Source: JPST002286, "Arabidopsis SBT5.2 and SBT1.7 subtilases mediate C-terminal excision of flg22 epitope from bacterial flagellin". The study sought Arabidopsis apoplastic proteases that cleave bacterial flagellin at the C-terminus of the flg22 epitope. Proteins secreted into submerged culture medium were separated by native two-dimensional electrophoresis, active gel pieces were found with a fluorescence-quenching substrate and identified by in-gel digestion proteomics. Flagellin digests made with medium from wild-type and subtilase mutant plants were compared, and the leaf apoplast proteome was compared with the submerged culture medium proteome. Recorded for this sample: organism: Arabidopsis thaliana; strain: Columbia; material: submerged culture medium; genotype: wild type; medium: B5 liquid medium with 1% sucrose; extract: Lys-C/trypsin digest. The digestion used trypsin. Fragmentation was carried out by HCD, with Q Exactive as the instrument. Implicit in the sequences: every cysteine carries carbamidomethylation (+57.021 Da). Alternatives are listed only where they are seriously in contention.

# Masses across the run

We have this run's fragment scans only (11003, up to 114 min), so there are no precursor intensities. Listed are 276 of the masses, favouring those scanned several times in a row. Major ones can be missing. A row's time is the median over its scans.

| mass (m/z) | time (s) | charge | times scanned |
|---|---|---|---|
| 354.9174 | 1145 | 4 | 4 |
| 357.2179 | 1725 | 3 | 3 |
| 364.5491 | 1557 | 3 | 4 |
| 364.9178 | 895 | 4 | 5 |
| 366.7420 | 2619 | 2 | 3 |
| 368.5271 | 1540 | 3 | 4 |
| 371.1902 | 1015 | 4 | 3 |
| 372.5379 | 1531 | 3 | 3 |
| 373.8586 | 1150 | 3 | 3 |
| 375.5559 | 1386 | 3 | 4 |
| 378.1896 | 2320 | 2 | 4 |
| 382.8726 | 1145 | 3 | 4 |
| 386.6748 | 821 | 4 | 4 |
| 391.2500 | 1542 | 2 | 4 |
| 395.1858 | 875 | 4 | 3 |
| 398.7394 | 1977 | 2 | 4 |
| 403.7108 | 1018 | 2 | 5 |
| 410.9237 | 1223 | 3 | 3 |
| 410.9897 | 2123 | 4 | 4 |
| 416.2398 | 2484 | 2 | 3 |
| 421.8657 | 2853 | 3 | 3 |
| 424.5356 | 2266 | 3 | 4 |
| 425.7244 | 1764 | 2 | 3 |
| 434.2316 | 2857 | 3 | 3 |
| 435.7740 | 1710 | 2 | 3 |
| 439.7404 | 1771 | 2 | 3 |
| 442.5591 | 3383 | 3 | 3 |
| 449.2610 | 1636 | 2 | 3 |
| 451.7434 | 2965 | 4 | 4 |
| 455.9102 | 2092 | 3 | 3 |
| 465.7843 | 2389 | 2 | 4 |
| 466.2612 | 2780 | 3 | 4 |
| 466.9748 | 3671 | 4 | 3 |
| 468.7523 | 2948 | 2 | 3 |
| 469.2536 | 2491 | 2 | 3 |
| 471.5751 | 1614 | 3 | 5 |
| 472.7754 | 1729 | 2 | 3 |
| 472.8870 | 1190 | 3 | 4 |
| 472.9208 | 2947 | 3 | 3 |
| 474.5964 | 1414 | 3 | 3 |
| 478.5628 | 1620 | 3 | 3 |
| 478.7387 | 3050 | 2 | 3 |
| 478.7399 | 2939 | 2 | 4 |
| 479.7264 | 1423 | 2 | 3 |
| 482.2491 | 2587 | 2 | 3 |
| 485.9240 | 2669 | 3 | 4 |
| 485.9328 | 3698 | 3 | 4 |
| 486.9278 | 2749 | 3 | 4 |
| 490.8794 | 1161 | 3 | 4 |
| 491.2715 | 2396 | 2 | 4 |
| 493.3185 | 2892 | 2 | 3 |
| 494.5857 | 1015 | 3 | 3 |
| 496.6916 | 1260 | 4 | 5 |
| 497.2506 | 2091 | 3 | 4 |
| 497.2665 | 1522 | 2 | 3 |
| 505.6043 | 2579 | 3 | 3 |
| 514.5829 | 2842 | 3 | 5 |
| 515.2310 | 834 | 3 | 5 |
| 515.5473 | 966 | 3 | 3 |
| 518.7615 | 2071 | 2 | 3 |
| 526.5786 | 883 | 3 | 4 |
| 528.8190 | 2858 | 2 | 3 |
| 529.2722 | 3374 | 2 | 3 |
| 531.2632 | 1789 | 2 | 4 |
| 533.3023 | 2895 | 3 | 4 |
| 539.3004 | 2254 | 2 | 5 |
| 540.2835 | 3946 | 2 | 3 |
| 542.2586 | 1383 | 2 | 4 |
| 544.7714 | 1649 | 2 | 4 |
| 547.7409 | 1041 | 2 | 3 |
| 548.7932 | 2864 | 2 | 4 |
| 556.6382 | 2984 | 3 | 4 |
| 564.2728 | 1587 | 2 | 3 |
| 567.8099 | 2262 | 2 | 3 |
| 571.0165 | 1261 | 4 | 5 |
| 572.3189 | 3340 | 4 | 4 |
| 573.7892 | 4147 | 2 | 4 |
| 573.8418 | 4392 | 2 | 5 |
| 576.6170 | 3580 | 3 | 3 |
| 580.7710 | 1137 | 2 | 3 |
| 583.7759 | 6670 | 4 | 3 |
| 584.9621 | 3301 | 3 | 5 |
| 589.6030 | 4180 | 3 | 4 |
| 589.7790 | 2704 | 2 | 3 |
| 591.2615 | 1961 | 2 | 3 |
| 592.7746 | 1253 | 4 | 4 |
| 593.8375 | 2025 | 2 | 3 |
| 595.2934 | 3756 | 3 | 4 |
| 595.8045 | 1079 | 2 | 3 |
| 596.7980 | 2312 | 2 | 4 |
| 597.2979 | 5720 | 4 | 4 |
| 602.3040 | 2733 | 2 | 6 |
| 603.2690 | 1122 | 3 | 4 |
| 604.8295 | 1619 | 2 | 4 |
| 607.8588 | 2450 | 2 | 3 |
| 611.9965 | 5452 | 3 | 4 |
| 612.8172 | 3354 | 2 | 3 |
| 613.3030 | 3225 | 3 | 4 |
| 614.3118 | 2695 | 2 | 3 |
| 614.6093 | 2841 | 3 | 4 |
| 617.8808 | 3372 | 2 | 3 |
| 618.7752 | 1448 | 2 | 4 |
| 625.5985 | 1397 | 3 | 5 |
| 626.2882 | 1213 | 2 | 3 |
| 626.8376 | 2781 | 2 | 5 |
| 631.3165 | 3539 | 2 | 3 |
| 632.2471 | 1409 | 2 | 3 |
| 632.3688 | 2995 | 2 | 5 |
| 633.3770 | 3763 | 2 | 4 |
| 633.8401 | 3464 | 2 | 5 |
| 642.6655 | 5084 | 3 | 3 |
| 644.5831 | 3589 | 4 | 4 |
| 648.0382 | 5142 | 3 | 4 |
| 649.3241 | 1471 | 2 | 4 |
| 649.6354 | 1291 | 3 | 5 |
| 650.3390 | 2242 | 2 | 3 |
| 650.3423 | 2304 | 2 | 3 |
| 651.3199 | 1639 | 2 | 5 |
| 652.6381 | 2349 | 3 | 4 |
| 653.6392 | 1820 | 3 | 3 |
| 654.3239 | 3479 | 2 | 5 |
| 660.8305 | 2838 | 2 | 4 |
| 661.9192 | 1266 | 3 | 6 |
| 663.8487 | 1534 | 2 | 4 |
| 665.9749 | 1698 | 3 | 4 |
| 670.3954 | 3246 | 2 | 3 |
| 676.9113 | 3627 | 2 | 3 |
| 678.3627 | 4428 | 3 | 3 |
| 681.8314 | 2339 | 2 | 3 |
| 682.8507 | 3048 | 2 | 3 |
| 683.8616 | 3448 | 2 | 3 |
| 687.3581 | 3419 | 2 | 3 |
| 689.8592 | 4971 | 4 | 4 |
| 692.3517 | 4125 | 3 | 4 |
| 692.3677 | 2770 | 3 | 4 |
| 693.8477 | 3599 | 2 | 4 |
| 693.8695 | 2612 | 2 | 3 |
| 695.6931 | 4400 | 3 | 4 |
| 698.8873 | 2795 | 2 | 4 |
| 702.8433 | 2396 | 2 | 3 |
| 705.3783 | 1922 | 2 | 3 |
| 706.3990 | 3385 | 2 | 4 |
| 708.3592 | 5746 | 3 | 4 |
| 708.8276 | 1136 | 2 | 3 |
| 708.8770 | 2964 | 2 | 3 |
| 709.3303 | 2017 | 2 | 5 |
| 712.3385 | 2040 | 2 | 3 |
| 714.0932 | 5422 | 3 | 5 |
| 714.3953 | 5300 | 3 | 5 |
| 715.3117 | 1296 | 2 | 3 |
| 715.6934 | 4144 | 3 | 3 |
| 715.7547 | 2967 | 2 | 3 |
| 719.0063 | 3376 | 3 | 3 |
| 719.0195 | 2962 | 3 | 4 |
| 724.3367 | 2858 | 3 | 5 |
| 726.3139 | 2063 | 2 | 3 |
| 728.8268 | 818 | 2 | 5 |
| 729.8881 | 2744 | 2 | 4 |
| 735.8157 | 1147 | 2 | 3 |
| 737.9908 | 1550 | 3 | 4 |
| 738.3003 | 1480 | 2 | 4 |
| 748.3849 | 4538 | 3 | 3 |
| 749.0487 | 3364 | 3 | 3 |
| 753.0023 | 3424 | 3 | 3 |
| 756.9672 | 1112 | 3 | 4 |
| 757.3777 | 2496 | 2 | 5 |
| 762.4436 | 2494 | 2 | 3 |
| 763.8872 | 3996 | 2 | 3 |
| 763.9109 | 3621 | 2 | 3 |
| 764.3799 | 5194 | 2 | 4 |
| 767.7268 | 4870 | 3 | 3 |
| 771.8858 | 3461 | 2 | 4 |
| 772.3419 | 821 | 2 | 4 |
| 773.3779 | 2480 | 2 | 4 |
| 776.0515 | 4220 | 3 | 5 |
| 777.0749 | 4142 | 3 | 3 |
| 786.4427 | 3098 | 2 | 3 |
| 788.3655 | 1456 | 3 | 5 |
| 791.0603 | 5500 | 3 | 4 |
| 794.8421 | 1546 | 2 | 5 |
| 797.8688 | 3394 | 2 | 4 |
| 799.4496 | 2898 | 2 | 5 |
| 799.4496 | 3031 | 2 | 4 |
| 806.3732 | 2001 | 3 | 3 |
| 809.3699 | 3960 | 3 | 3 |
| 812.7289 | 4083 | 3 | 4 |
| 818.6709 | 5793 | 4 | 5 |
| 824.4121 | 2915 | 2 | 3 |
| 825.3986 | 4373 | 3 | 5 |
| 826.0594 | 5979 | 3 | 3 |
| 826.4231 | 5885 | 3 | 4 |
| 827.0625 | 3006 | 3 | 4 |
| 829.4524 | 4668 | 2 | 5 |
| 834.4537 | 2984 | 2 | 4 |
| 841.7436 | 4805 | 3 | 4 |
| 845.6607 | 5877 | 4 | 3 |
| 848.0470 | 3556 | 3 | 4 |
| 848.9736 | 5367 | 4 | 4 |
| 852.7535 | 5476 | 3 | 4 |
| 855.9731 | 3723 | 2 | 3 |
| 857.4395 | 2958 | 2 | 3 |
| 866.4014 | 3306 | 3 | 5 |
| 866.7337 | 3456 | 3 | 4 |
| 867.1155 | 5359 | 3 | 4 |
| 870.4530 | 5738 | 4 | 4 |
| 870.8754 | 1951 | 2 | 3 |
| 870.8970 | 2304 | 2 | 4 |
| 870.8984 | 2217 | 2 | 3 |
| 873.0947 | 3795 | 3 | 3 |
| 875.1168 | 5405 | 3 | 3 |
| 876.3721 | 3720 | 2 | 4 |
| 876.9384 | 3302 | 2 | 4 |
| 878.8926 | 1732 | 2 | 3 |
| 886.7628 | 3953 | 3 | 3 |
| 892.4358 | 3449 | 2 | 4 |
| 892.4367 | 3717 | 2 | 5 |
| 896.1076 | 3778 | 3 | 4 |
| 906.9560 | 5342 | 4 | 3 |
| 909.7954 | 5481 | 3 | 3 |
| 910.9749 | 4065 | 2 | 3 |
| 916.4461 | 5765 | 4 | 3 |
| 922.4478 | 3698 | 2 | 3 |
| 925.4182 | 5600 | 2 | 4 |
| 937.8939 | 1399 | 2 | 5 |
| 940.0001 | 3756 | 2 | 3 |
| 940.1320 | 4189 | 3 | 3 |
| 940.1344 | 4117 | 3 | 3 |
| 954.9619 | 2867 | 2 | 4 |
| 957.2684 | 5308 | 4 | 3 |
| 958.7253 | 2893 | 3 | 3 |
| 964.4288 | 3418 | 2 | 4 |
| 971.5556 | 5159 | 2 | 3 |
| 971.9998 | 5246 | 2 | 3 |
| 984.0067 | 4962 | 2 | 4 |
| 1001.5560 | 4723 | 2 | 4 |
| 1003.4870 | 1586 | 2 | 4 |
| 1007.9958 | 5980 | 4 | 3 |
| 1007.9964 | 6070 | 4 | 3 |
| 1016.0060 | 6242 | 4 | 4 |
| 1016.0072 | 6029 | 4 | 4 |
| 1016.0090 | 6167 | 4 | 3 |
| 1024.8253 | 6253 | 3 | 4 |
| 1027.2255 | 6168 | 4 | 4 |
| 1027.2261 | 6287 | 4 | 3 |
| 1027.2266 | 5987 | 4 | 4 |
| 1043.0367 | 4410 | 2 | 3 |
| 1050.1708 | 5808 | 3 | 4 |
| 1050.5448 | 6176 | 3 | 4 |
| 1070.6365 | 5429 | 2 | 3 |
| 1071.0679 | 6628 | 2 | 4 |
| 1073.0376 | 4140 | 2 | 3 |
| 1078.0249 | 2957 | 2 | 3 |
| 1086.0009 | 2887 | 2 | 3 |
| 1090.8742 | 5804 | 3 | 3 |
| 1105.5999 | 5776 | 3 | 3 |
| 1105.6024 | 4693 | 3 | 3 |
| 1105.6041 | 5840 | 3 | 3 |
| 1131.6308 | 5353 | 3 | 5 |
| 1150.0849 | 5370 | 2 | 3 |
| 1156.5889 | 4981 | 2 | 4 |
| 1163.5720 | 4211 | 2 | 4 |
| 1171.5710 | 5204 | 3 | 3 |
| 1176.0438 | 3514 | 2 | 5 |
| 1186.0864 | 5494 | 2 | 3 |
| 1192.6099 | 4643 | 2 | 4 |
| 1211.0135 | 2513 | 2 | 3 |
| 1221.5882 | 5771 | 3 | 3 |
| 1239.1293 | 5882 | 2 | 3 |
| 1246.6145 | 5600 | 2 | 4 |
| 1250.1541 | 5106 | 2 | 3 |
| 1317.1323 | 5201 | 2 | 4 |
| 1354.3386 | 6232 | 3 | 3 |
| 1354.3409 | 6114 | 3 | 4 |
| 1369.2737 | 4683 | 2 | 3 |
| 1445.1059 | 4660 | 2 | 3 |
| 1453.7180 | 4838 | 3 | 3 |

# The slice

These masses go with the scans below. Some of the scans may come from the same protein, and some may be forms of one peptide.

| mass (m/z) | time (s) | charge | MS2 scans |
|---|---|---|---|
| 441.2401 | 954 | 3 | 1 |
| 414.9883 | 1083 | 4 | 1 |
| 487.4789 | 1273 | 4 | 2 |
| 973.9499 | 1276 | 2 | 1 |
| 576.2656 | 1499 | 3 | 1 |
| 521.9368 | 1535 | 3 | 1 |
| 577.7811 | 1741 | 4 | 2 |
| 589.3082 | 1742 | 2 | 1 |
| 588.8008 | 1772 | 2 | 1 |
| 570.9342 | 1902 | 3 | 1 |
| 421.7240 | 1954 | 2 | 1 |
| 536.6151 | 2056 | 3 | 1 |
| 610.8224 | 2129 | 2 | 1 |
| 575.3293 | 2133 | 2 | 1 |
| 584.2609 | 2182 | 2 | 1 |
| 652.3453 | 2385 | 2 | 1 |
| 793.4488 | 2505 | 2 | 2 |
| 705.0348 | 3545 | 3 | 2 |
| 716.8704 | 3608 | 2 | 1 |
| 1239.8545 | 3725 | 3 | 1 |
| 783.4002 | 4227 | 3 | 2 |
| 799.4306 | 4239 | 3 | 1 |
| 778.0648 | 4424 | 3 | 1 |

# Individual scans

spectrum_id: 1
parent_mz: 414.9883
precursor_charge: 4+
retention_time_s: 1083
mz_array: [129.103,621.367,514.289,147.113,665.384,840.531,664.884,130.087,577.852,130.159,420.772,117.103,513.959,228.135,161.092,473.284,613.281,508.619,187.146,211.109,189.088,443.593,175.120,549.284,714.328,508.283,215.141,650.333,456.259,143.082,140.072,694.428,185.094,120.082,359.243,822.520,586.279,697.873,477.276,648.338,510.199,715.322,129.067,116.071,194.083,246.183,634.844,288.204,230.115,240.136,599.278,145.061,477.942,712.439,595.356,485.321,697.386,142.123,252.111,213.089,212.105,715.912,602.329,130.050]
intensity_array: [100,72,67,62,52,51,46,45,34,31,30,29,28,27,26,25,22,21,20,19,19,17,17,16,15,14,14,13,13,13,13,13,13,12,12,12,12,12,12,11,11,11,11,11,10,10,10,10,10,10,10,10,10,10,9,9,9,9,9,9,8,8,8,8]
Candidate sequences: {"VQTSSGEKPVRELVK": "fairly confident"}
Source protein: Malate dehydrogenase 1, cytoplasmic (MDH1, P93819, Arabidopsis thaliana)
Assigned peaks: {"129.103": "y1-H2O", "130.087": "y1-NH3", "147.113": "y1", "211.109": "b2-NH3", "228.135": "b2", "246.183": "y2", "420.772": "y7++", "443.593": "y12+++", "477.276": "y13+++", "577.852": "y10++", "595.356": "internal PVREL", "621.367": "y11++", "664.884": "y12++", "665.384": "y12++ M+1", "694.428": "internal PVRELV", "697.386": "b13-H2O++", "697.873": "b13-NH3++", "822.520": "y7-H2O", "840.531": "y7"}

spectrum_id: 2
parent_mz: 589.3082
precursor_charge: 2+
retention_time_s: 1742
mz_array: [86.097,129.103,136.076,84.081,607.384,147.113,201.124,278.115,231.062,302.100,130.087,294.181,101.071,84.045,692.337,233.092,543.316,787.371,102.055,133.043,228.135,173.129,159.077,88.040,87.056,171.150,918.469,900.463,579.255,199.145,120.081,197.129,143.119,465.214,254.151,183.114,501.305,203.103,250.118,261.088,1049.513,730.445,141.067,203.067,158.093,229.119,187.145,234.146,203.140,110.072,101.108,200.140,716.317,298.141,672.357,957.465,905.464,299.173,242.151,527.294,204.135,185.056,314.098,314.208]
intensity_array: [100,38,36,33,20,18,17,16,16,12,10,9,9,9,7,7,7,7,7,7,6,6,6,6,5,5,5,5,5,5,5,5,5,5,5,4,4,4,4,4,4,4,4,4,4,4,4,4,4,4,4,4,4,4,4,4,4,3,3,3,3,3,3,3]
Candidate sequences: {"GTLNVLNSCAK selected as M+1": "fairly confident"}
Assigned peaks: {"84.081": "imm. K-NH3", "86.097": "imm. L/I", "87.056": "imm. N", "101.108": "imm. K", "129.103": "y1-H2O", "130.087": "y1-NH3", "133.043": "imm. C(cam)", "141.067": "b2-H2O", "147.113": "y1", "159.077": "b2", "200.140": "y2-H2O", "201.124": "y2-NH3", "254.151": "b3-H2O", "465.214": "y4", "579.255": "y5", "692.337": "y6", "905.464": "y8"}

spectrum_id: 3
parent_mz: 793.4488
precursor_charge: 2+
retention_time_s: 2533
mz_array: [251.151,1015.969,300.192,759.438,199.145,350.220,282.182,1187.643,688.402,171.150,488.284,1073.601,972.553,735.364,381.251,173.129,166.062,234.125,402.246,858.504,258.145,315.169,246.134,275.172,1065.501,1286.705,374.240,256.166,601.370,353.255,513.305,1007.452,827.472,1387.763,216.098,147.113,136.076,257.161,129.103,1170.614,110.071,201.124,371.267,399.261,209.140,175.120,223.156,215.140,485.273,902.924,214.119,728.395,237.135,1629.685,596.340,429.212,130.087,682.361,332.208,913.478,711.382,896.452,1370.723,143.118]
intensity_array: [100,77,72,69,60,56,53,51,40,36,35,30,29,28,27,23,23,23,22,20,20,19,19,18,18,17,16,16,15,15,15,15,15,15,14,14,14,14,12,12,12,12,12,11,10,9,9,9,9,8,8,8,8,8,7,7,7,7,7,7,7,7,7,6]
Candidate sequences: unidentified

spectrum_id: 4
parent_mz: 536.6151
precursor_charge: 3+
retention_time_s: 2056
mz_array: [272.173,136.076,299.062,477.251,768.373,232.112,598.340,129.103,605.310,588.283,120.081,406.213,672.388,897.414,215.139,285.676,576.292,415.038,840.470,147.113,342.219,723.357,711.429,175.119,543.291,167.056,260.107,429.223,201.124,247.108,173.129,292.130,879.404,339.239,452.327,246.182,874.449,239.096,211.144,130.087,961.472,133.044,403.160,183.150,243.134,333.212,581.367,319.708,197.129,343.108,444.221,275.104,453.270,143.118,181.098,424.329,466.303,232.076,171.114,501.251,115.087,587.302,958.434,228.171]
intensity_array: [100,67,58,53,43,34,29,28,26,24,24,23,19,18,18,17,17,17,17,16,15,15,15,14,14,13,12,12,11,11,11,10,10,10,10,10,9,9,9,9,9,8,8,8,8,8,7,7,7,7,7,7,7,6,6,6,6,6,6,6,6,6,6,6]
Candidate sequences: {"CVKPLLEYQACVK": "confident"}
Source protein: Cytochrome b-c1 complex subunit 6-1, mitochondrial (QCR6-1, Q0WWE3, Arabidopsis thaliana) (or a close relative)
Assigned peaks: {"129.103": "y1-H2O", "130.087": "y1-NH3", "133.044": "a1", "136.076": "imm. Y", "147.113": "y1", "183.150": "internal PL-CO", "211.144": "internal PL", "228.171": "y2-H2O", "232.076": "internal AC", "232.112": "a2", "243.134": "b4++", "246.182": "y2", "260.107": "b2", "292.130": "internal YQ", "339.239": "internal KPL", "406.213": "y3", "452.327": "internal KPLL", "453.270": "internal PLLE", "477.251": "y4", "588.283": "y5-NH3", "598.340": "b5", "605.310": "y5", "711.429": "b6", "768.373": "y6", "840.470": "b7", "879.404": "y7-H2O", "897.414": "y7"}

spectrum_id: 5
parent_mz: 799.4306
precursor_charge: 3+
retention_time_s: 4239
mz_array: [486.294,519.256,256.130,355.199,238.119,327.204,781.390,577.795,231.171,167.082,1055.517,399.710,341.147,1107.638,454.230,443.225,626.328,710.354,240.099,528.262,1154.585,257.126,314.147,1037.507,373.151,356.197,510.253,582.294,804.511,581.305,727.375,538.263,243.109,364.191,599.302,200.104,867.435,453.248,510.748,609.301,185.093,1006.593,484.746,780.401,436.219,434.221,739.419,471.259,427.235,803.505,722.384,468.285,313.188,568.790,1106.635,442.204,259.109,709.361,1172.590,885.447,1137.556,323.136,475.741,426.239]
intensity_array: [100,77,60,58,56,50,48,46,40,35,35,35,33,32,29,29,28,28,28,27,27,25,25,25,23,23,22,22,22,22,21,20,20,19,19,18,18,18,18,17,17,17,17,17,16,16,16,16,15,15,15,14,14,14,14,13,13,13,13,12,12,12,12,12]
Candidate sequences: {"QQTLQQASTSVLAQANQLPSAVL": "fairly confident"}
Source protein: Flagellin (fliC, Q884Y7, Pseudomonas syringae)
Assigned peaks: {"231.171": "y2", "238.119": "internal PSA-H2O", "240.099": "b2-NH3", "256.130": "internal PSA", "257.126": "b2", "313.188": "internal LAQ", "314.147": "internal QAN", "341.147": "b3-NH3", "355.199": "internal PSAV", "356.197": "internal NQL", "426.239": "internal QLPS", "427.235": "internal ANQL", "442.204": "internal QANQ", "453.248": "b4-H2O", "454.230": "b4-NH3", "468.285": "y5-H2O", "471.259": "b4", "486.294": "y5", "581.305": "b5-H2O", "582.294": "b5-NH3", "709.361": "b6-H2O", "710.354": "b6-NH3", "727.375": "b6", "780.401": "b7-H2O", "781.390": "b7-NH3", "867.435": "b8-H2O", "885.447": "b8", "1055.517": "b10-H2O", "1154.585": "b11-H2O", "1172.590": "b11"}

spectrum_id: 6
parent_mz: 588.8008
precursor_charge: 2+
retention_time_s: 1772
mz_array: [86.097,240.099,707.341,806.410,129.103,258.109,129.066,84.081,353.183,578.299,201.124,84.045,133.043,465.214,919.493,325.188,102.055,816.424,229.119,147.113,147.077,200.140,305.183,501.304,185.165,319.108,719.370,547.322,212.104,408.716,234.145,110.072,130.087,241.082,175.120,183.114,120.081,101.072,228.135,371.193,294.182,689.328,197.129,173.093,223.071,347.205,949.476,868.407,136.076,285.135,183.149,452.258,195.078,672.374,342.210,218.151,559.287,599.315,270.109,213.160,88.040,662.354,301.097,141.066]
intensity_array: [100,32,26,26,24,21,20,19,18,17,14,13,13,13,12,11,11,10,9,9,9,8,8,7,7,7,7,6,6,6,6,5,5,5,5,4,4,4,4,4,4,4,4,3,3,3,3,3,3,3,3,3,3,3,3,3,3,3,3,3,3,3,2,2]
Candidate sequences: {"EQIVELCSAK": "confident"}
Source protein: MobC protein (PSPTO_B0032, Q88BU3, Pseudomonas syringae)
Assigned peaks: {"84.045": "imm. E-H2O", "84.081": "imm. K-NH3", "86.097": "imm. L/I", "101.072": "imm. Q", "102.055": "a1", "129.103": "y1-H2O", "130.087": "y1-NH3", "133.043": "imm. C(cam)", "147.113": "y1", "185.165": "internal IV-CO", "200.140": "y2-H2O", "201.124": "y2-NH3", "213.160": "internal IV", "218.151": "y2", "229.119": "internal VE", "240.099": "b2-H2O", "241.082": "b2-NH3", "258.109": "b2", "301.097": "internal CSA-H2O", "305.183": "y3", "319.108": "internal CSA", "353.183": "b3-H2O", "371.193": "b3", "465.214": "y4", "578.299": "y5", "689.328": "y6-H2O", "707.341": "y6", "806.410": "y7", "919.493": "y8"}

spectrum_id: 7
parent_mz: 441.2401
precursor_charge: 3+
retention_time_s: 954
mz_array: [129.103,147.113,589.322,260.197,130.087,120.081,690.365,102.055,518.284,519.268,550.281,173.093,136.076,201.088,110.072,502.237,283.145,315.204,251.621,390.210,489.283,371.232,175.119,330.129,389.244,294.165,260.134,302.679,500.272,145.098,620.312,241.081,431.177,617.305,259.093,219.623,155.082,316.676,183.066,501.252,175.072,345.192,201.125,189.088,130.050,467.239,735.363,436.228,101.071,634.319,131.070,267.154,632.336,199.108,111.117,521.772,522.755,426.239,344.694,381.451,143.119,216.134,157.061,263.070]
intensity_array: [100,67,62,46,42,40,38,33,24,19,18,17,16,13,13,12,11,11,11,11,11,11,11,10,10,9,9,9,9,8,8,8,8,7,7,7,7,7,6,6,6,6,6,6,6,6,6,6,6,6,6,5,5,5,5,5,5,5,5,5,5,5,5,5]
Candidate sequences: {"KKM(+15.99)DLTAEELK": "confident"}
Source protein: Malate dehydrogenase 1, cytoplasmic (MDH1, P93819, Arabidopsis thaliana) (or a close relative)
Assigned peaks: {"102.055": "imm. E", "129.103": "b2++", "130.087": "y1-NH3", "145.098": "internal TA-CO", "147.113": "y1", "155.082": "internal TA-H2O", "173.093": "internal TA", "201.088": "internal AE", "241.081": "internal EE-H2O", "251.621": "b4-NH3++", "259.093": "internal EE", "260.134": "b4++", "260.197": "y2", "263.070": "internal M(+15.99)D", "316.676": "b5++", "330.129": "internal AEE", "371.232": "y3-H2O", "389.244": "y3", "431.177": "internal TAEE", "467.239": "b8++", "500.272": "y4-H2O", "501.252": "b4-H2O", "502.237": "b4-NH3", "518.284": "y4", "522.755": "b9-H2O++", "589.322": "y5", "690.365": "y6"}

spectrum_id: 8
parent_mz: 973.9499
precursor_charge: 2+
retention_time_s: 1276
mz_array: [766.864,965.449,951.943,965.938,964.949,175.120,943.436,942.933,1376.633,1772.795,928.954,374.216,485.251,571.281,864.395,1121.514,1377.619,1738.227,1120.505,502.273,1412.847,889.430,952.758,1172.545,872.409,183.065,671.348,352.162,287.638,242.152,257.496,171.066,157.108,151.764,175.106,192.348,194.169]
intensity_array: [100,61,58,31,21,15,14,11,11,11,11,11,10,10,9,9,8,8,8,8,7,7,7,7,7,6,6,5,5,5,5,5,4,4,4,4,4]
Candidate sequences: {"TTPDRQQACNCIQGAAR": "fairly confident"}
Source protein: Non-specific lipid-transfer protein 1 (LTP1, Q42589, Arabidopsis thaliana)
Assigned peaks: {"157.108": "y1-H2O", "175.106": "a2", "175.120": "y1", "242.152": "internal IQ", "374.216": "y4", "485.251": "y5-NH3", "502.273": "y5", "571.281": "b5", "766.864": "y13++", "864.395": "y15-NH3++", "872.409": "y8-NH3", "889.430": "y8", "964.949": "precursor-H2O++", "965.449": "precursor-NH3++", "1120.505": "y10", "1121.514": "y10 M+1", "1376.633": "y12", "1772.795": "b16"}

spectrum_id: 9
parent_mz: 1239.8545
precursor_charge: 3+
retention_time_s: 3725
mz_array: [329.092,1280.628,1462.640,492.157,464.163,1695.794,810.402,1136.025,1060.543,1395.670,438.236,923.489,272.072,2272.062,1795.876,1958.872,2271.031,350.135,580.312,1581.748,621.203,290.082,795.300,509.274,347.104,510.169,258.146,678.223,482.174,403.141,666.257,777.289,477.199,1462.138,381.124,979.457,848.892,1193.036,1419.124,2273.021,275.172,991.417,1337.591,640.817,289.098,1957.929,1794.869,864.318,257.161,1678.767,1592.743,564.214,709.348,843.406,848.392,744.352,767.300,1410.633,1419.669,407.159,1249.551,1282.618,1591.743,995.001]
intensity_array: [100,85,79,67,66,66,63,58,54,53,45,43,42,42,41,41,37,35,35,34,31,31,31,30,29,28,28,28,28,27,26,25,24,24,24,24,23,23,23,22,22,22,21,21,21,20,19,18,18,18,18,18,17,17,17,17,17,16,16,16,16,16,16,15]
Candidate sequences: {"ECGYEGVSYCQNPSEYVNWDGYHLTEAAYQK": "confident"}
Source protein: GDSL esterase/lipase At1g28660 (At1g28660, Q9FPE4, Arabidopsis thaliana)
Assigned peaks: {"257.161": "y2-H2O", "258.146": "y2-NH3", "272.072": "b2-H2O", "275.172": "y2", "289.098": "internal CQ", "290.082": "b2", "329.092": "b3-H2O", "347.104": "b3", "350.135": "internal GYE", "381.124": "internal CGY", "403.141": "internal CQN", "407.159": "internal GYEG", "438.236": "y3", "477.199": "internal PSEY", "482.174": "a4", "492.157": "b4-H2O", "509.274": "y4", "510.169": "b4", "580.312": "y5", "621.203": "b5-H2O", "640.817": "y11++", "678.223": "b6-H2O", "709.348": "y6", "767.300": "a7", "777.289": "b7-H2O", "795.300": "b7", "810.402": "y7", "848.392": "y14++", "848.892": "y14++ M+1", "864.318": "b8-H2O", "923.489": "y8", "979.457": "y16++", "1060.543": "y9", "1136.025": "y19++", "1193.036": "y20++", "1280.628": "y11", "1395.670": "y12", "1462.138": "y24++", "1462.640": "y24++ M+1", "1581.748": "y13", "1678.767": "y14-NH3", "1695.794": "y14", "1794.869": "y15", "1957.929": "y16", "2271.031": "y19"}

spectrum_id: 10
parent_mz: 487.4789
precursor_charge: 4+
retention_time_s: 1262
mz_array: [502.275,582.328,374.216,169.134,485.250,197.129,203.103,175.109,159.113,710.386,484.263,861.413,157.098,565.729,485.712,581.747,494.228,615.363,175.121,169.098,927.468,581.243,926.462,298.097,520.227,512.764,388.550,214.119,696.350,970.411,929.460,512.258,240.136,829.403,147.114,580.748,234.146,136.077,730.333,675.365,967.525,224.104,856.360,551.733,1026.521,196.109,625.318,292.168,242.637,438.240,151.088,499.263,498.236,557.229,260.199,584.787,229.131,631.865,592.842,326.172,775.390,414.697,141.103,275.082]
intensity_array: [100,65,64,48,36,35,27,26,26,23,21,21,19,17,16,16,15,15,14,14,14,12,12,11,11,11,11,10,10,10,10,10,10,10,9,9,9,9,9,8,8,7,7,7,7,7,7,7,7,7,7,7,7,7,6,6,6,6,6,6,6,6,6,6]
Same neutral mass as scan 8, at another charge and at about the same time. The peaks in common include that scan's y1, y4 and y5.
Candidate sequences: {"TTPDRQQACNCIQGAAR": "fairly confident"}
Source protein: Non-specific lipid-transfer protein 1 (LTP1, Q42589, Arabidopsis thaliana)
Assigned peaks: {"175.109": "a2", "175.121": "y1", "203.103": "b2", "229.131": "y2-NH3", "374.216": "y4", "484.263": "internal RQQA", "485.250": "y5-NH3", "502.275": "y5", "615.363": "y6", "775.390": "y7"}

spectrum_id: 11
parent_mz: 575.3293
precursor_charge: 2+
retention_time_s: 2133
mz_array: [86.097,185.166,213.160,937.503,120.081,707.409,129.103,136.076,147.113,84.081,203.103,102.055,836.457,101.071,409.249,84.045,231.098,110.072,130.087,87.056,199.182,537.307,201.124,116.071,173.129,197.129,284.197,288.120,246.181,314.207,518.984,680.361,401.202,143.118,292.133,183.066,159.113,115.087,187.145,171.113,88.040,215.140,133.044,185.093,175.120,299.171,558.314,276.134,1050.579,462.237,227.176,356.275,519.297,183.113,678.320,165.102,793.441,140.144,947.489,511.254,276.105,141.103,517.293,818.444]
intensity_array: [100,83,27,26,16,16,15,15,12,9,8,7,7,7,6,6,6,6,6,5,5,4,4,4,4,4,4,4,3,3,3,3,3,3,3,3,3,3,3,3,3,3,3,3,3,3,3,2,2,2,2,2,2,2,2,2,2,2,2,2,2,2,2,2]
Candidate sequences: {"VITEGLQYVK": "confident"}
Source protein: Efflux transporter, RND family, MFP subunit (PSPTO_4303, Q87X85, Pseudomonas syringae)
Assigned peaks: {"84.045": "imm. E-H2O", "84.081": "imm. K-NH3", "86.097": "imm. L/I", "101.071": "imm. Q", "102.055": "imm. E", "129.103": "y1-H2O", "130.087": "y1-NH3", "136.076": "imm. Y", "143.118": "internal GL-CO", "147.113": "y1", "171.113": "internal GL", "185.166": "a2", "187.145": "internal IT-CO", "197.129": "internal IT-H2O", "203.103": "internal TE-CO", "213.160": "b2", "215.140": "internal IT", "231.098": "internal TE", "246.181": "y2", "288.120": "internal TEG", "299.171": "internal GLQ", "314.207": "b3", "401.202": "internal ITEG", "409.249": "y3", "462.237": "internal GLQY", "519.297": "y4-H2O", "537.307": "y4", "707.409": "y6", "818.444": "y7-H2O", "836.457": "y7", "937.503": "y8", "1050.579": "y9"}

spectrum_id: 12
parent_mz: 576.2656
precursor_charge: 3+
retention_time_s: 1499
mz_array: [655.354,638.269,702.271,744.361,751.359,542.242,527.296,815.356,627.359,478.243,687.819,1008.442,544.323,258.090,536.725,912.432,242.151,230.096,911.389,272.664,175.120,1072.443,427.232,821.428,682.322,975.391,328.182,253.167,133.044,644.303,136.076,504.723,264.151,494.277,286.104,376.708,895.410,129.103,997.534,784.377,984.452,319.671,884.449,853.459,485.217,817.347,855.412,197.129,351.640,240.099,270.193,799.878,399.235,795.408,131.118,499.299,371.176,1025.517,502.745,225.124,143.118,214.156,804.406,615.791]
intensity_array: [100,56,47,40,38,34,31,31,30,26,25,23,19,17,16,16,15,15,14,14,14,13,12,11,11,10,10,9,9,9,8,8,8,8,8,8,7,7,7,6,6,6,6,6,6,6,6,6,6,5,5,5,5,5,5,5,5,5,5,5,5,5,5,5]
Candidate sequences: {"LREQQPCLCGYM(+15.99)R": "confident"}
Source protein: hypothetical protein (At1g48750, A0A178WPD2, Arabidopsis thaliana)
Assigned peaks: {"133.044": "imm. C(cam)", "136.076": "imm. Y", "175.120": "y1", "230.096": "internal PC-CO", "253.167": "b2-NH3", "258.090": "internal PC", "264.151": "b4++", "270.193": "b2", "319.671": "b5-NH3++", "328.182": "b5++", "351.640": "y5++", "371.176": "internal PCL", "376.708": "b6++", "399.235": "b3", "478.243": "y4-CH4SO", "485.217": "y3", "499.299": "a4", "504.723": "y8-CH4SO++", "527.296": "b4", "536.725": "y8++", "542.242": "y4", "627.359": "a5", "638.269": "y5-CH4SO", "655.354": "b5", "702.271": "y5", "751.359": "y6-CH4SO", "815.356": "y6", "884.449": "a7", "895.410": "b7-NH3", "911.389": "y7-CH4SO", "912.432": "b7", "975.391": "y7", "997.534": "a8", "1008.442": "y8-CH4SO", "1025.517": "b8", "1072.443": "y8"}

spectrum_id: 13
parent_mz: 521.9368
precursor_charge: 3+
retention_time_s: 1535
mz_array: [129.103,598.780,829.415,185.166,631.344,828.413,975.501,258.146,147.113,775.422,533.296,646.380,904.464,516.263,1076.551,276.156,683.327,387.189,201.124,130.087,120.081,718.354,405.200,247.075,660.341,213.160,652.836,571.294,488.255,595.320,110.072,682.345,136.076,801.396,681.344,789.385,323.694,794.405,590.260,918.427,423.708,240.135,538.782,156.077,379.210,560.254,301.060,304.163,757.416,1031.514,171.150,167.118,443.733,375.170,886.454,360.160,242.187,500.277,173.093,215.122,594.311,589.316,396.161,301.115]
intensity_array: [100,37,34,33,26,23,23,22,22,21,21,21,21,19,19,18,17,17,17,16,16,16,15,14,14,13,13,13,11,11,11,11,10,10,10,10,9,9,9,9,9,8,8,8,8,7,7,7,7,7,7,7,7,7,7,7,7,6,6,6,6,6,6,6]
Candidate sequences: {"KMDLTAEELKEEK": "confident"}
Source protein: Malate dehydrogenase 1, cytoplasmic (MDH1, P93819, Arabidopsis thaliana) (or a close relative)
Assigned peaks: {"129.103": "y1-H2O", "130.087": "y1-NH3", "147.113": "y1", "173.093": "internal TA", "242.187": "internal LK", "247.075": "internal MD", "258.146": "y2-H2O", "276.156": "y2", "323.694": "y5++", "360.160": "internal MDL", "375.170": "b3", "379.210": "y6-H2O++", "387.189": "y3-H2O", "405.200": "y3", "443.733": "y7-H2O++", "488.255": "b4", "500.277": "internal EELK", "516.263": "b9++", "533.296": "y4", "538.782": "y9++", "571.294": "b5-H2O", "595.320": "y10++", "646.380": "y5", "652.836": "y11++", "660.341": "b6", "718.354": "y12++", "757.416": "y6-H2O", "775.422": "y6", "789.385": "b7", "886.454": "y7-H2O", "904.464": "y7", "918.427": "b8", "975.501": "y8", "1031.514": "b9", "1076.551": "y9"}

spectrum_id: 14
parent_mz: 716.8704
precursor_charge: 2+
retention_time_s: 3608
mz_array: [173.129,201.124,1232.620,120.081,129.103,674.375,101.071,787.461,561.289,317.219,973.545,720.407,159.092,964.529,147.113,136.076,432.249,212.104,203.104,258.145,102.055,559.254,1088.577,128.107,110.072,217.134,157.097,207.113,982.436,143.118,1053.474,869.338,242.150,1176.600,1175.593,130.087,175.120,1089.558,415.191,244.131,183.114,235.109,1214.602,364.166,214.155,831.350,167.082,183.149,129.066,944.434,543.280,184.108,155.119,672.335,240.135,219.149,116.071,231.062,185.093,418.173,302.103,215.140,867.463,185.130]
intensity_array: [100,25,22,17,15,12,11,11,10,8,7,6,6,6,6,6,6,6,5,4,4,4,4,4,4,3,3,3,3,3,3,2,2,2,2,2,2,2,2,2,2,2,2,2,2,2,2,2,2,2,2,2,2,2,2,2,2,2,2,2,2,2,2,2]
Candidate sequences: {"TVGSDWLIEDGLK": "confident"}
Source protein: Efflux transporter, RND family, MFP subunit (PSPTO_4303, Q87X85, Pseudomonas syringae)
Assigned peaks: {"102.055": "imm. E", "129.103": "y1-H2O", "130.087": "y1-NH3", "147.113": "y1", "157.097": "internal VG", "159.092": "imm. W", "173.129": "a2", "183.114": "b2-H2O", "201.124": "b2", "240.135": "b3-H2O", "244.131": "internal VGS", "258.145": "b3", "317.219": "y3", "432.249": "y4", "543.280": "y5-H2O", "561.289": "y5", "674.375": "y6", "787.461": "y7", "973.545": "y8", "1088.577": "y9", "1175.593": "y10", "1176.600": "y10 M+1", "1214.602": "y11-H2O", "1232.620": "y11"}

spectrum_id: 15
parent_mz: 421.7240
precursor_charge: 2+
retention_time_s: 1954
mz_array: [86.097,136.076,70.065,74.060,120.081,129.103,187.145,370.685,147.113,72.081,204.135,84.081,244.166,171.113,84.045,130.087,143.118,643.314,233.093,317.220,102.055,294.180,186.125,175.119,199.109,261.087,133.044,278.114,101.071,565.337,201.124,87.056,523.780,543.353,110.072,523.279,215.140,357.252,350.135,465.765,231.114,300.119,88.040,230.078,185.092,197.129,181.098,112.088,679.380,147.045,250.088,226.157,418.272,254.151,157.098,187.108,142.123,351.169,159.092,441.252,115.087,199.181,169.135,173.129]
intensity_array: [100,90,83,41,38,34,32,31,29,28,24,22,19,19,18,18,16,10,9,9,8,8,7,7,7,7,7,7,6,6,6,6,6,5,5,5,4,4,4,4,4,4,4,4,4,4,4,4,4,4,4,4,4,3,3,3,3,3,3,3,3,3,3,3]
Candidate sequences: {"YNFTIGK": "confident"}
Source protein: GDSL esterase/lipase At1g28660 (At1g28660, Q9FPE4, Arabidopsis thaliana) (or a close relative)
Assigned peaks: {"74.060": "imm. T", "84.081": "imm. K-NH3", "86.097": "imm. L/I", "87.056": "imm. N", "120.081": "imm. F", "129.103": "y1-H2O", "130.087": "y1-NH3", "136.076": "imm. Y", "147.113": "y1", "186.125": "y2-H2O", "187.108": "y2-NH3", "201.124": "y4-NH3++", "204.135": "y2", "261.087": "b2-NH3", "278.114": "b2", "317.220": "y3", "418.272": "y4", "565.337": "y5", "679.380": "y6"}

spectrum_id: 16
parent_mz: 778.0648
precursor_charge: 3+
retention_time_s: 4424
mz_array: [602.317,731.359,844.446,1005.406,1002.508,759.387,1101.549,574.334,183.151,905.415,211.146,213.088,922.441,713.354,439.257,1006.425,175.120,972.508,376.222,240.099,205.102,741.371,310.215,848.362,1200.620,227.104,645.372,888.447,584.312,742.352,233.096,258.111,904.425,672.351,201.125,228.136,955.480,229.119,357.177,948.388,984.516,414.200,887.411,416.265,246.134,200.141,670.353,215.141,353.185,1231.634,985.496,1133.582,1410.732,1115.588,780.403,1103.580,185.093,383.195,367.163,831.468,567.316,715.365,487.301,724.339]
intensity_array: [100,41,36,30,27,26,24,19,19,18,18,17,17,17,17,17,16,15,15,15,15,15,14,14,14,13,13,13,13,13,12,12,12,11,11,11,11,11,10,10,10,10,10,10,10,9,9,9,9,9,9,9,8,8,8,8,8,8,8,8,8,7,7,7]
Candidate sequences: {"TMLGENLYPLVEQLEPESAAK": "fairly confident"}
Source protein: Polyadenylate-binding protein 8 (PAB8, Q9FXA2, Arabidopsis thaliana)
Assigned peaks: {"183.151": "internal PL-CO", "200.141": "y2-H2O", "201.125": "y2-NH3", "205.102": "a2", "211.146": "internal PL", "227.104": "internal EP", "228.136": "internal NL", "229.119": "internal VE", "233.096": "b2", "240.099": "internal EQ-H2O", "258.111": "internal EQ", "310.215": "internal PLV", "357.177": "y7-H2O++", "376.222": "y4", "414.200": "internal LGEN", "439.257": "internal PLVE", "567.316": "internal PLVEQ", "584.312": "y6-H2O", "602.317": "y6", "713.354": "y7-H2O", "731.359": "y7", "741.371": "b7-H2O", "742.352": "b7-NH3", "844.446": "y8", "904.425": "b8-H2O", "905.415": "b8-NH3", "922.441": "b8", "955.480": "y9-NH3", "972.508": "y9", "985.496": "y18-NH3++", "1101.549": "y10", "1200.620": "y11", "1231.634": "b11"}

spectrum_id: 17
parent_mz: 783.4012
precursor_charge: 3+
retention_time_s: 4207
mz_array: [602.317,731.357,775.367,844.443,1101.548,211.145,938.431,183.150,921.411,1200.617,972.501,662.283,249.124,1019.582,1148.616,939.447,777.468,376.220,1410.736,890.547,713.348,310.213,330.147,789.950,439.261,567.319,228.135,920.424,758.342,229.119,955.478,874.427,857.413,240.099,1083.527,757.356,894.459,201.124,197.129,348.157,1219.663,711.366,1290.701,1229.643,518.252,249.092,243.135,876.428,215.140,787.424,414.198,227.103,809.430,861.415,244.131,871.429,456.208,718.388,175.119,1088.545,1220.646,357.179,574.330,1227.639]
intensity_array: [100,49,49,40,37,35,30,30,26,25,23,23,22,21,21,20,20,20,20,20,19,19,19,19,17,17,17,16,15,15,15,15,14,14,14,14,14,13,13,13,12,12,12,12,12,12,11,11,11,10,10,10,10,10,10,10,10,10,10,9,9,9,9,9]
Compared with scan 16, the neutral mass is about 16.01 Da heavier. Shared peaks include that scan's y4, y6, y7, y8, y9, y10 and y11. Moved by the same mass: scan 16's b8 to 938.431.
Candidate sequences: {"TM(+15.99)LGENLYPLVEQLEPESAAK": "fairly confident"}
Source protein: Polyadenylate-binding protein 8 (PAB8, Q9FXA2, Arabidopsis thaliana)
Assigned peaks: {"183.150": "internal PL-CO", "201.124": "y2-NH3", "211.145": "internal PL", "215.140": "internal LE-CO", "227.103": "internal EP", "228.135": "internal NL", "229.119": "internal VE", "243.135": "internal LE", "244.131": "y5-H2O++", "249.092": "b2", "310.213": "internal PLV", "357.179": "y7-H2O++", "376.220": "y4", "414.198": "internal LGEN", "456.208": "internal PESAA", "567.319": "internal PLVEQ", "602.317": "y6", "662.283": "b6", "711.366": "b7-CH4SO", "713.348": "y7-H2O", "731.357": "y7", "757.356": "b7-H2O", "758.342": "b7-NH3", "775.367": "b7", "844.443": "y8", "874.427": "b8-CH4SO", "920.424": "b8-H2O", "921.411": "b8-NH3", "938.431": "b8", "955.478": "y9-NH3", "972.501": "y9", "1083.527": "y10-H2O", "1101.548": "y10", "1200.617": "y11"}
Another precursor seems to contribute: EFAAEEISSMVLIK [z=2] - b3 348.157, y9 1019.582, y11 1219.663, y12 1290.701

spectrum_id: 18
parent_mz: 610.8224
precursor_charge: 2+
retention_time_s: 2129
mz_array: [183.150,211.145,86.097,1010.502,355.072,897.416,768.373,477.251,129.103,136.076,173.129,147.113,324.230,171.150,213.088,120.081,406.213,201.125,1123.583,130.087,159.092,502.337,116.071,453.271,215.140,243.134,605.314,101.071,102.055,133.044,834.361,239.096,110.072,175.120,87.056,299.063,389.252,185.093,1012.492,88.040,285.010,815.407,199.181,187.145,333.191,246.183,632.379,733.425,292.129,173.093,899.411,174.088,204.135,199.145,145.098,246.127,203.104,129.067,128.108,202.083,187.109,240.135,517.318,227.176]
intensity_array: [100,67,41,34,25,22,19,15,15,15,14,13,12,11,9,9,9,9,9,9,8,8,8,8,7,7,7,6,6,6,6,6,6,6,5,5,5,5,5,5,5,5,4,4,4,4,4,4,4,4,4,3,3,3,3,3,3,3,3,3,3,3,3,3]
Compared with scan 4, the neutral mass is about 387.19 Da lighter. The peaks in common include scan 4's y1, y2, y3, y4, y5, y6 and y7. Moved by the same mass: that scan's b5 to 211.145 (b2 here), b6 to 324.230 (b3 here), b7 to 453.271 (b4 here).
Candidate sequences: {"PLLEYQACVK": "confident"}
Source protein: Cytochrome b-c1 complex subunit 6-1, mitochondrial (QCR6-1, Q0WWE3, Arabidopsis thaliana) (or a close relative)
Assigned peaks: {"86.097": "imm. L/I", "101.071": "imm. Q", "102.055": "imm. E", "129.103": "y1-H2O", "130.087": "y1-NH3", "133.044": "imm. C(cam)", "136.076": "imm. Y", "147.113": "y1", "183.150": "a2", "199.181": "internal LL-CO", "211.145": "b2", "215.140": "internal LE-CO", "227.176": "internal LL", "243.134": "internal LE", "246.183": "y2", "292.129": "internal YQ", "324.230": "b3", "406.213": "y3", "453.271": "b4", "477.251": "y4", "605.314": "y5", "768.373": "y6", "897.416": "y7", "1010.502": "y8", "1123.583": "y9"}

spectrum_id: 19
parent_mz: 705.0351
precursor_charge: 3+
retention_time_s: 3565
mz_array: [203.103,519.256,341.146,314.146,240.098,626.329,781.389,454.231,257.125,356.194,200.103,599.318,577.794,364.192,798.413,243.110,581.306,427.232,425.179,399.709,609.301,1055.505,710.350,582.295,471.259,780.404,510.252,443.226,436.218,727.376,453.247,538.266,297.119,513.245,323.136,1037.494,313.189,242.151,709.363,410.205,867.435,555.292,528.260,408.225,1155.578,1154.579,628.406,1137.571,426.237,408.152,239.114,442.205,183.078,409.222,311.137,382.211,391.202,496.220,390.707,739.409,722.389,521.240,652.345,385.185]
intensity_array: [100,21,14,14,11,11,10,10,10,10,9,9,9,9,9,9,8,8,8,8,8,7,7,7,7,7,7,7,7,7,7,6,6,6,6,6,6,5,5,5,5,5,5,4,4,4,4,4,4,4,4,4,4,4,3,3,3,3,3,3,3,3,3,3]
Compared with scan 5, this peptide measures about 283.19 Da lighter. The peaks in common include that scan's b2, b4 and b6. Shifted by that mass: scan 5's y5 to 203.103 (y2 here).
Candidate sequences: {"QQTLQQASTSVLAQANQLPS": "fairly confident"}
Source protein: Flagellin (fliC, Q884Y7, Pseudomonas syringae)
Assigned peaks: {"200.103": "internal QA", "203.103": "y2", "239.114": "b2-H2O", "240.098": "b2-NH3", "242.151": "internal LQ", "243.110": "internal NQ", "257.125": "b2", "313.189": "internal LAQ", "314.146": "internal QAN", "341.146": "b3-NH3", "356.194": "internal NQL", "385.185": "internal AQAN", "426.237": "y4-H2O", "427.232": "internal ANQL", "442.205": "internal QANQ", "453.247": "b4-H2O", "454.231": "b4-NH3", "471.259": "b4", "581.306": "b5-H2O", "582.295": "b5-NH3", "599.318": "b5", "709.363": "b6-H2O", "710.350": "b6-NH3", "727.376": "b6", "780.404": "b7-H2O", "781.389": "b7-NH3", "798.413": "b7", "867.435": "b8-H2O", "1154.579": "b11-H2O", "1155.578": "b11-NH3"}

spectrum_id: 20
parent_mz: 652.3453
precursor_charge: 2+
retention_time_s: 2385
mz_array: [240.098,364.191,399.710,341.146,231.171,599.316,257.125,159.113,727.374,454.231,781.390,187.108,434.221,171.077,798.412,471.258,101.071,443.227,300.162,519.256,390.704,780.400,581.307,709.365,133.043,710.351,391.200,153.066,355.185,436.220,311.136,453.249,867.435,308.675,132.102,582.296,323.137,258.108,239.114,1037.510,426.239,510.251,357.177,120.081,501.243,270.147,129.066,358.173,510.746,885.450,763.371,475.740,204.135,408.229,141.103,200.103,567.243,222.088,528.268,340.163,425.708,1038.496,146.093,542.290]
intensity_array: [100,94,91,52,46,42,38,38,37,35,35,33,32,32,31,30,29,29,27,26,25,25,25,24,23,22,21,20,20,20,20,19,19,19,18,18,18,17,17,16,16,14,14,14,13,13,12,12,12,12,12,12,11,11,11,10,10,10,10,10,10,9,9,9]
Compared with scan 19, the neutral mass is about 809.41 Da lighter. Recurring here: that scan's b2, b4, b5, b6 and b7.
Candidate sequences: {"QQTLQQASTSVL": "confident"}
Source protein: Flagellin (fliC, Q884Y7, Pseudomonas syringae)
Assigned peaks: {"101.071": "a1", "132.102": "y1", "159.113": "internal SV-CO", "187.108": "internal SV", "200.103": "internal QA", "231.171": "y2", "239.114": "b2-H2O", "240.098": "b2-NH3", "257.125": "b2", "340.163": "b3-H2O", "341.146": "b3-NH3", "358.173": "b3", "453.249": "b4-H2O", "454.231": "b4-NH3", "471.258": "b4", "581.307": "b5-H2O", "582.296": "b5-NH3", "599.316": "b5", "709.365": "b6-H2O", "710.351": "b6-NH3", "727.374": "b6", "780.400": "b7-H2O", "781.390": "b7-NH3", "798.412": "b7", "867.435": "b8-H2O", "885.450": "b8"}

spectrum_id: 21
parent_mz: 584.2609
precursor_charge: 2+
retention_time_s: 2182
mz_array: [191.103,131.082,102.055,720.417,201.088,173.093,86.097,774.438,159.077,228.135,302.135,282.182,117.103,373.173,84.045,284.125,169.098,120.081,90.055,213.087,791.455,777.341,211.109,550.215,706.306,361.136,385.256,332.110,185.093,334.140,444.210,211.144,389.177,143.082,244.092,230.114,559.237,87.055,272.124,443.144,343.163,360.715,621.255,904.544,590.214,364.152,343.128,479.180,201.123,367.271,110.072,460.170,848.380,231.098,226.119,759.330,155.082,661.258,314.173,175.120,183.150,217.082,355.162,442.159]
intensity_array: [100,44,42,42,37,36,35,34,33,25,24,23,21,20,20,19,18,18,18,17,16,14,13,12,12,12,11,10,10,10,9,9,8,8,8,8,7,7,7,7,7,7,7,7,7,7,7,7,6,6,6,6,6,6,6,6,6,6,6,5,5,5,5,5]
Candidate sequences: {"VQDTDFAAETA": "confident"}
Source protein: Flagellin (fliC, Q884Y7, Pseudomonas syringae)
Assigned peaks: {"84.045": "imm. E-H2O", "90.055": "y1", "102.055": "imm. E", "120.081": "imm. F", "173.093": "y2-H2O", "191.103": "y2", "211.109": "b2-NH3", "228.135": "b2", "272.124": "internal AAE", "302.135": "y3-H2O", "332.110": "internal DTD", "334.140": "internal DFA", "343.163": "b3", "364.152": "internal TDF", "373.173": "y4-H2O", "444.210": "b4", "460.170": "internal QDTD", "479.180": "internal DTDF", "559.237": "b5", "706.306": "b6", "759.330": "b7-H2O", "777.341": "b7", "848.380": "b8"}

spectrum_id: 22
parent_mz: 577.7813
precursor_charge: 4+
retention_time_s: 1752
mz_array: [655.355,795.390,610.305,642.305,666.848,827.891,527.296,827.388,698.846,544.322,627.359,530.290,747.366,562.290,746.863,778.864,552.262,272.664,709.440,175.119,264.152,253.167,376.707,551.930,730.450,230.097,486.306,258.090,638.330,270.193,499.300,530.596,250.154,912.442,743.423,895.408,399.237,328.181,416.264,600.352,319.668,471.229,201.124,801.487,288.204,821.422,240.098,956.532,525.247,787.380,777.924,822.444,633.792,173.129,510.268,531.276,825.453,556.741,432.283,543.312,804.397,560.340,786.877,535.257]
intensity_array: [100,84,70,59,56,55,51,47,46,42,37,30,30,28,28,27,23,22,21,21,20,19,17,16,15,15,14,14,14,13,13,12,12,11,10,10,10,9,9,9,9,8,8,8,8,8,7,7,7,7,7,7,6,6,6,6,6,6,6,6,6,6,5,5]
Against scan 12, this peptide measures about 581.32 Da heavier. Recurring here: that scan's b3, b4, b4++, b5, b5++, b6++, b7 and y1. Moved by the same mass, divided by the ion's charge: scan 12's y5++ to 642.305 (y10++ here), y8++ to 827.388 (y13++ here).
Candidate sequences: {"LREQQPCLCGYM(+15.99)RNPTLR": "confident"}
Source protein: hypothetical protein (At1g48750, A0A178WPD2, Arabidopsis thaliana)
Assigned peaks: {"175.119": "y1", "230.097": "internal PC-CO", "253.167": "b2-NH3", "258.090": "internal PC", "264.152": "b4++", "270.193": "b2", "288.204": "y2", "319.668": "b5-NH3++", "328.181": "b5++", "376.707": "b6++", "399.237": "b3", "486.306": "y4", "499.300": "a4", "510.268": "b4-NH3", "527.296": "b4", "530.290": "y9-CH4SO++", "551.930": "y13+++", "552.262": "y13+++ M+1", "562.290": "y9++", "600.352": "y5", "610.305": "y10-CH4SO++", "627.359": "a5", "633.792": "y10-NH3++", "638.330": "b5-NH3", "642.305": "y10++", "655.355": "b5", "666.848": "y11-CH4SO++", "698.846": "y11++", "746.863": "y12-CH4SO++", "747.366": "y12-CH4SO++ M+1", "778.864": "y12++", "795.390": "y13-CH4SO++", "827.388": "y13++", "827.891": "y13++ M+1", "895.408": "b7-NH3", "912.442": "b7"}

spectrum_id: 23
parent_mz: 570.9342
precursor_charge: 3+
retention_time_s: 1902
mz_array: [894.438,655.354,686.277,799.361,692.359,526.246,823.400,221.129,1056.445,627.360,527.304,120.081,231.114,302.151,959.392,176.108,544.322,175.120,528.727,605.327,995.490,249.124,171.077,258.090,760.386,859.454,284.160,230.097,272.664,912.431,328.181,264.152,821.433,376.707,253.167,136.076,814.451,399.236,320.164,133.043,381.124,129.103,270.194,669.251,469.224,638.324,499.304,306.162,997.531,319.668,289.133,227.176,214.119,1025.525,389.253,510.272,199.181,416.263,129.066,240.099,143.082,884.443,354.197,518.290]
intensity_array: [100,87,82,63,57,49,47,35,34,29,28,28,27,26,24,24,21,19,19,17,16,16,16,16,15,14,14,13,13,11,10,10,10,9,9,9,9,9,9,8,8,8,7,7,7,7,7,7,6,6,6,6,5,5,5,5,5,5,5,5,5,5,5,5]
Compared with scan 12, the neutral mass is about 15.99 Da lighter. Recurring here: that scan's b3, b4++, b5, b5++, b6++, b7, b8 and y1. Shifted by that mass: that scan's y3 to 469.224, y4 to 526.246, y5 to 686.277, y6 to 799.361, y7 to 959.392.
Candidate sequences: {"LREQQPCLCGYMR": "confident"}
Source protein: hypothetical protein (At1g48750, A0A178WPD2, Arabidopsis thaliana)
Assigned peaks: {"133.043": "imm. C(cam)", "136.076": "imm. Y", "175.120": "y1", "230.097": "internal PC-CO", "253.167": "b2-NH3", "258.090": "internal PC", "264.152": "b4++", "270.194": "b2", "289.133": "y2-NH3", "306.162": "y2", "319.668": "b5-NH3++", "328.181": "b5++", "376.707": "b6++", "381.124": "internal CGY", "399.236": "b3", "469.224": "y3", "510.272": "b4-NH3", "526.246": "y4", "528.727": "y8++", "627.360": "a5", "638.324": "b5-NH3", "655.354": "b5", "669.251": "y5-NH3", "686.277": "y5", "799.361": "y6", "884.443": "a7", "912.431": "b7", "959.392": "y7", "997.531": "a8", "1025.525": "b8", "1056.445": "y8"}

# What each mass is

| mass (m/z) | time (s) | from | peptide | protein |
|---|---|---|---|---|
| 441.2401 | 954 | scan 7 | KKM(+15.99)DLTAEELK | MDH1 (or a close relative) |
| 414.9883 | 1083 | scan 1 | VQTSSGEKPVRELVK | MDH1 |
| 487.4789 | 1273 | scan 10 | TTPDRQQACNCIQGAAR | LTP1 |
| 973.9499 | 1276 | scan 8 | TTPDRQQACNCIQGAAR | LTP1 |
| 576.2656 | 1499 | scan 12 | LREQQPCLCGYM(+15.99)R | hypothetical protein (A0A178WPD2) |
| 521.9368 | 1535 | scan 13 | KMDLTAEELKEEK | MDH1 (or a close relative) |
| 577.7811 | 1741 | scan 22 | LREQQPCLCGYM(+15.99)RNPTLR | hypothetical protein (A0A178WPD2) |
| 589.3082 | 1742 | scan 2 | GTLNVLNSCAK selected as M+1 | - |
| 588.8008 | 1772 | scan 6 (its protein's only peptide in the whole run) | EQIVELCSAK | MobC protein (Q88BU3) (rests on one peptide) |
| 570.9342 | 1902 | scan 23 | LREQQPCLCGYMR | hypothetical protein (A0A178WPD2) |
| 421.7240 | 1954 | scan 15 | YNFTIGK | At1g28660 (or a close relative) |
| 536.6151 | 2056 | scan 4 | CVKPLLEYQACVK | QCR6-1 (or a close relative) |
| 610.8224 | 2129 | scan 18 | PLLEYQACVK | QCR6-1 (or a close relative) |
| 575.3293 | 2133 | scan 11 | VITEGLQYVK | Efflux transporter, RND family, MFP subunit (Q87X85) |
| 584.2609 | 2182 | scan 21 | VQDTDFAAETA | fliC |
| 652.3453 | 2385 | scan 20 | QQTLQQASTSVL | fliC |
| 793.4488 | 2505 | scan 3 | unlabelled | - |
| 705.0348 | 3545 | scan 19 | QQTLQQASTSVLAQANQLPS | fliC |
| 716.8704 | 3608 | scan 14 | TVGSDWLIEDGLK | Efflux transporter, RND family, MFP subunit (Q87X85) |
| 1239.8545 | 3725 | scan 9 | ECGYEGVSYCQNPSEYVNWDGYHLTEAAYQK | At1g28660 |
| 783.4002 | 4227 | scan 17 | TM(+15.99)LGENLYPLVEQLEPESAAK | PAB8 |
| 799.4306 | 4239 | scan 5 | QQTLQQASTSVLAQANQLPSAVL | fliC |
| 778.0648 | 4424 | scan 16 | TMLGENLYPLVEQLEPESAAK | PAB8 |

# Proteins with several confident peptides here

- Scans 1, 7 and 13: 3 peptides of Malate dehydrogenase 1, cytoplasmic (MDH1, P93819, Arabidopsis thaliana). These scans cover residues 201-215 and 311-324 of its 332 residues. 2 of the peptides could also come from a close relative.
- Scans 4 and 18: 2 peptides of Cytochrome b-c1 complex subunit 6-1, mitochondrial (QCR6-1, Q0WWE3, Arabidopsis thaliana). These scans cover residues 21-33 of its 69 residues. Each could also come from a close relative.
- Scans 5, 19, 20 and 21: 4 peptides of Flagellin (fliC, Q884Y7, Pseudomonas syringae). These scans cover residues 241-251 and 256-278 of its 282 residues.
- Scans 9 and 15: 2 peptides of GDSL esterase/lipase At1g28660 (At1g28660, Q9FPE4, Arabidopsis thaliana). These scans cover residues 319-356 of its 383 residues. 1 of the peptides could also come from a close relative.
- Scans 11 and 14: 2 peptides of Efflux transporter, RND family, MFP subunit (PSPTO_4303, Q87X85, Pseudomonas syringae). These scans cover residues 327-339 and 344-353 of its 386 residues.
- Scans 12, 22 and 23: 2 peptides of hypothetical protein (At1g48750, A0A178WPD2, Arabidopsis thaliana). These scans cover residues 55-72 of its 94 residues.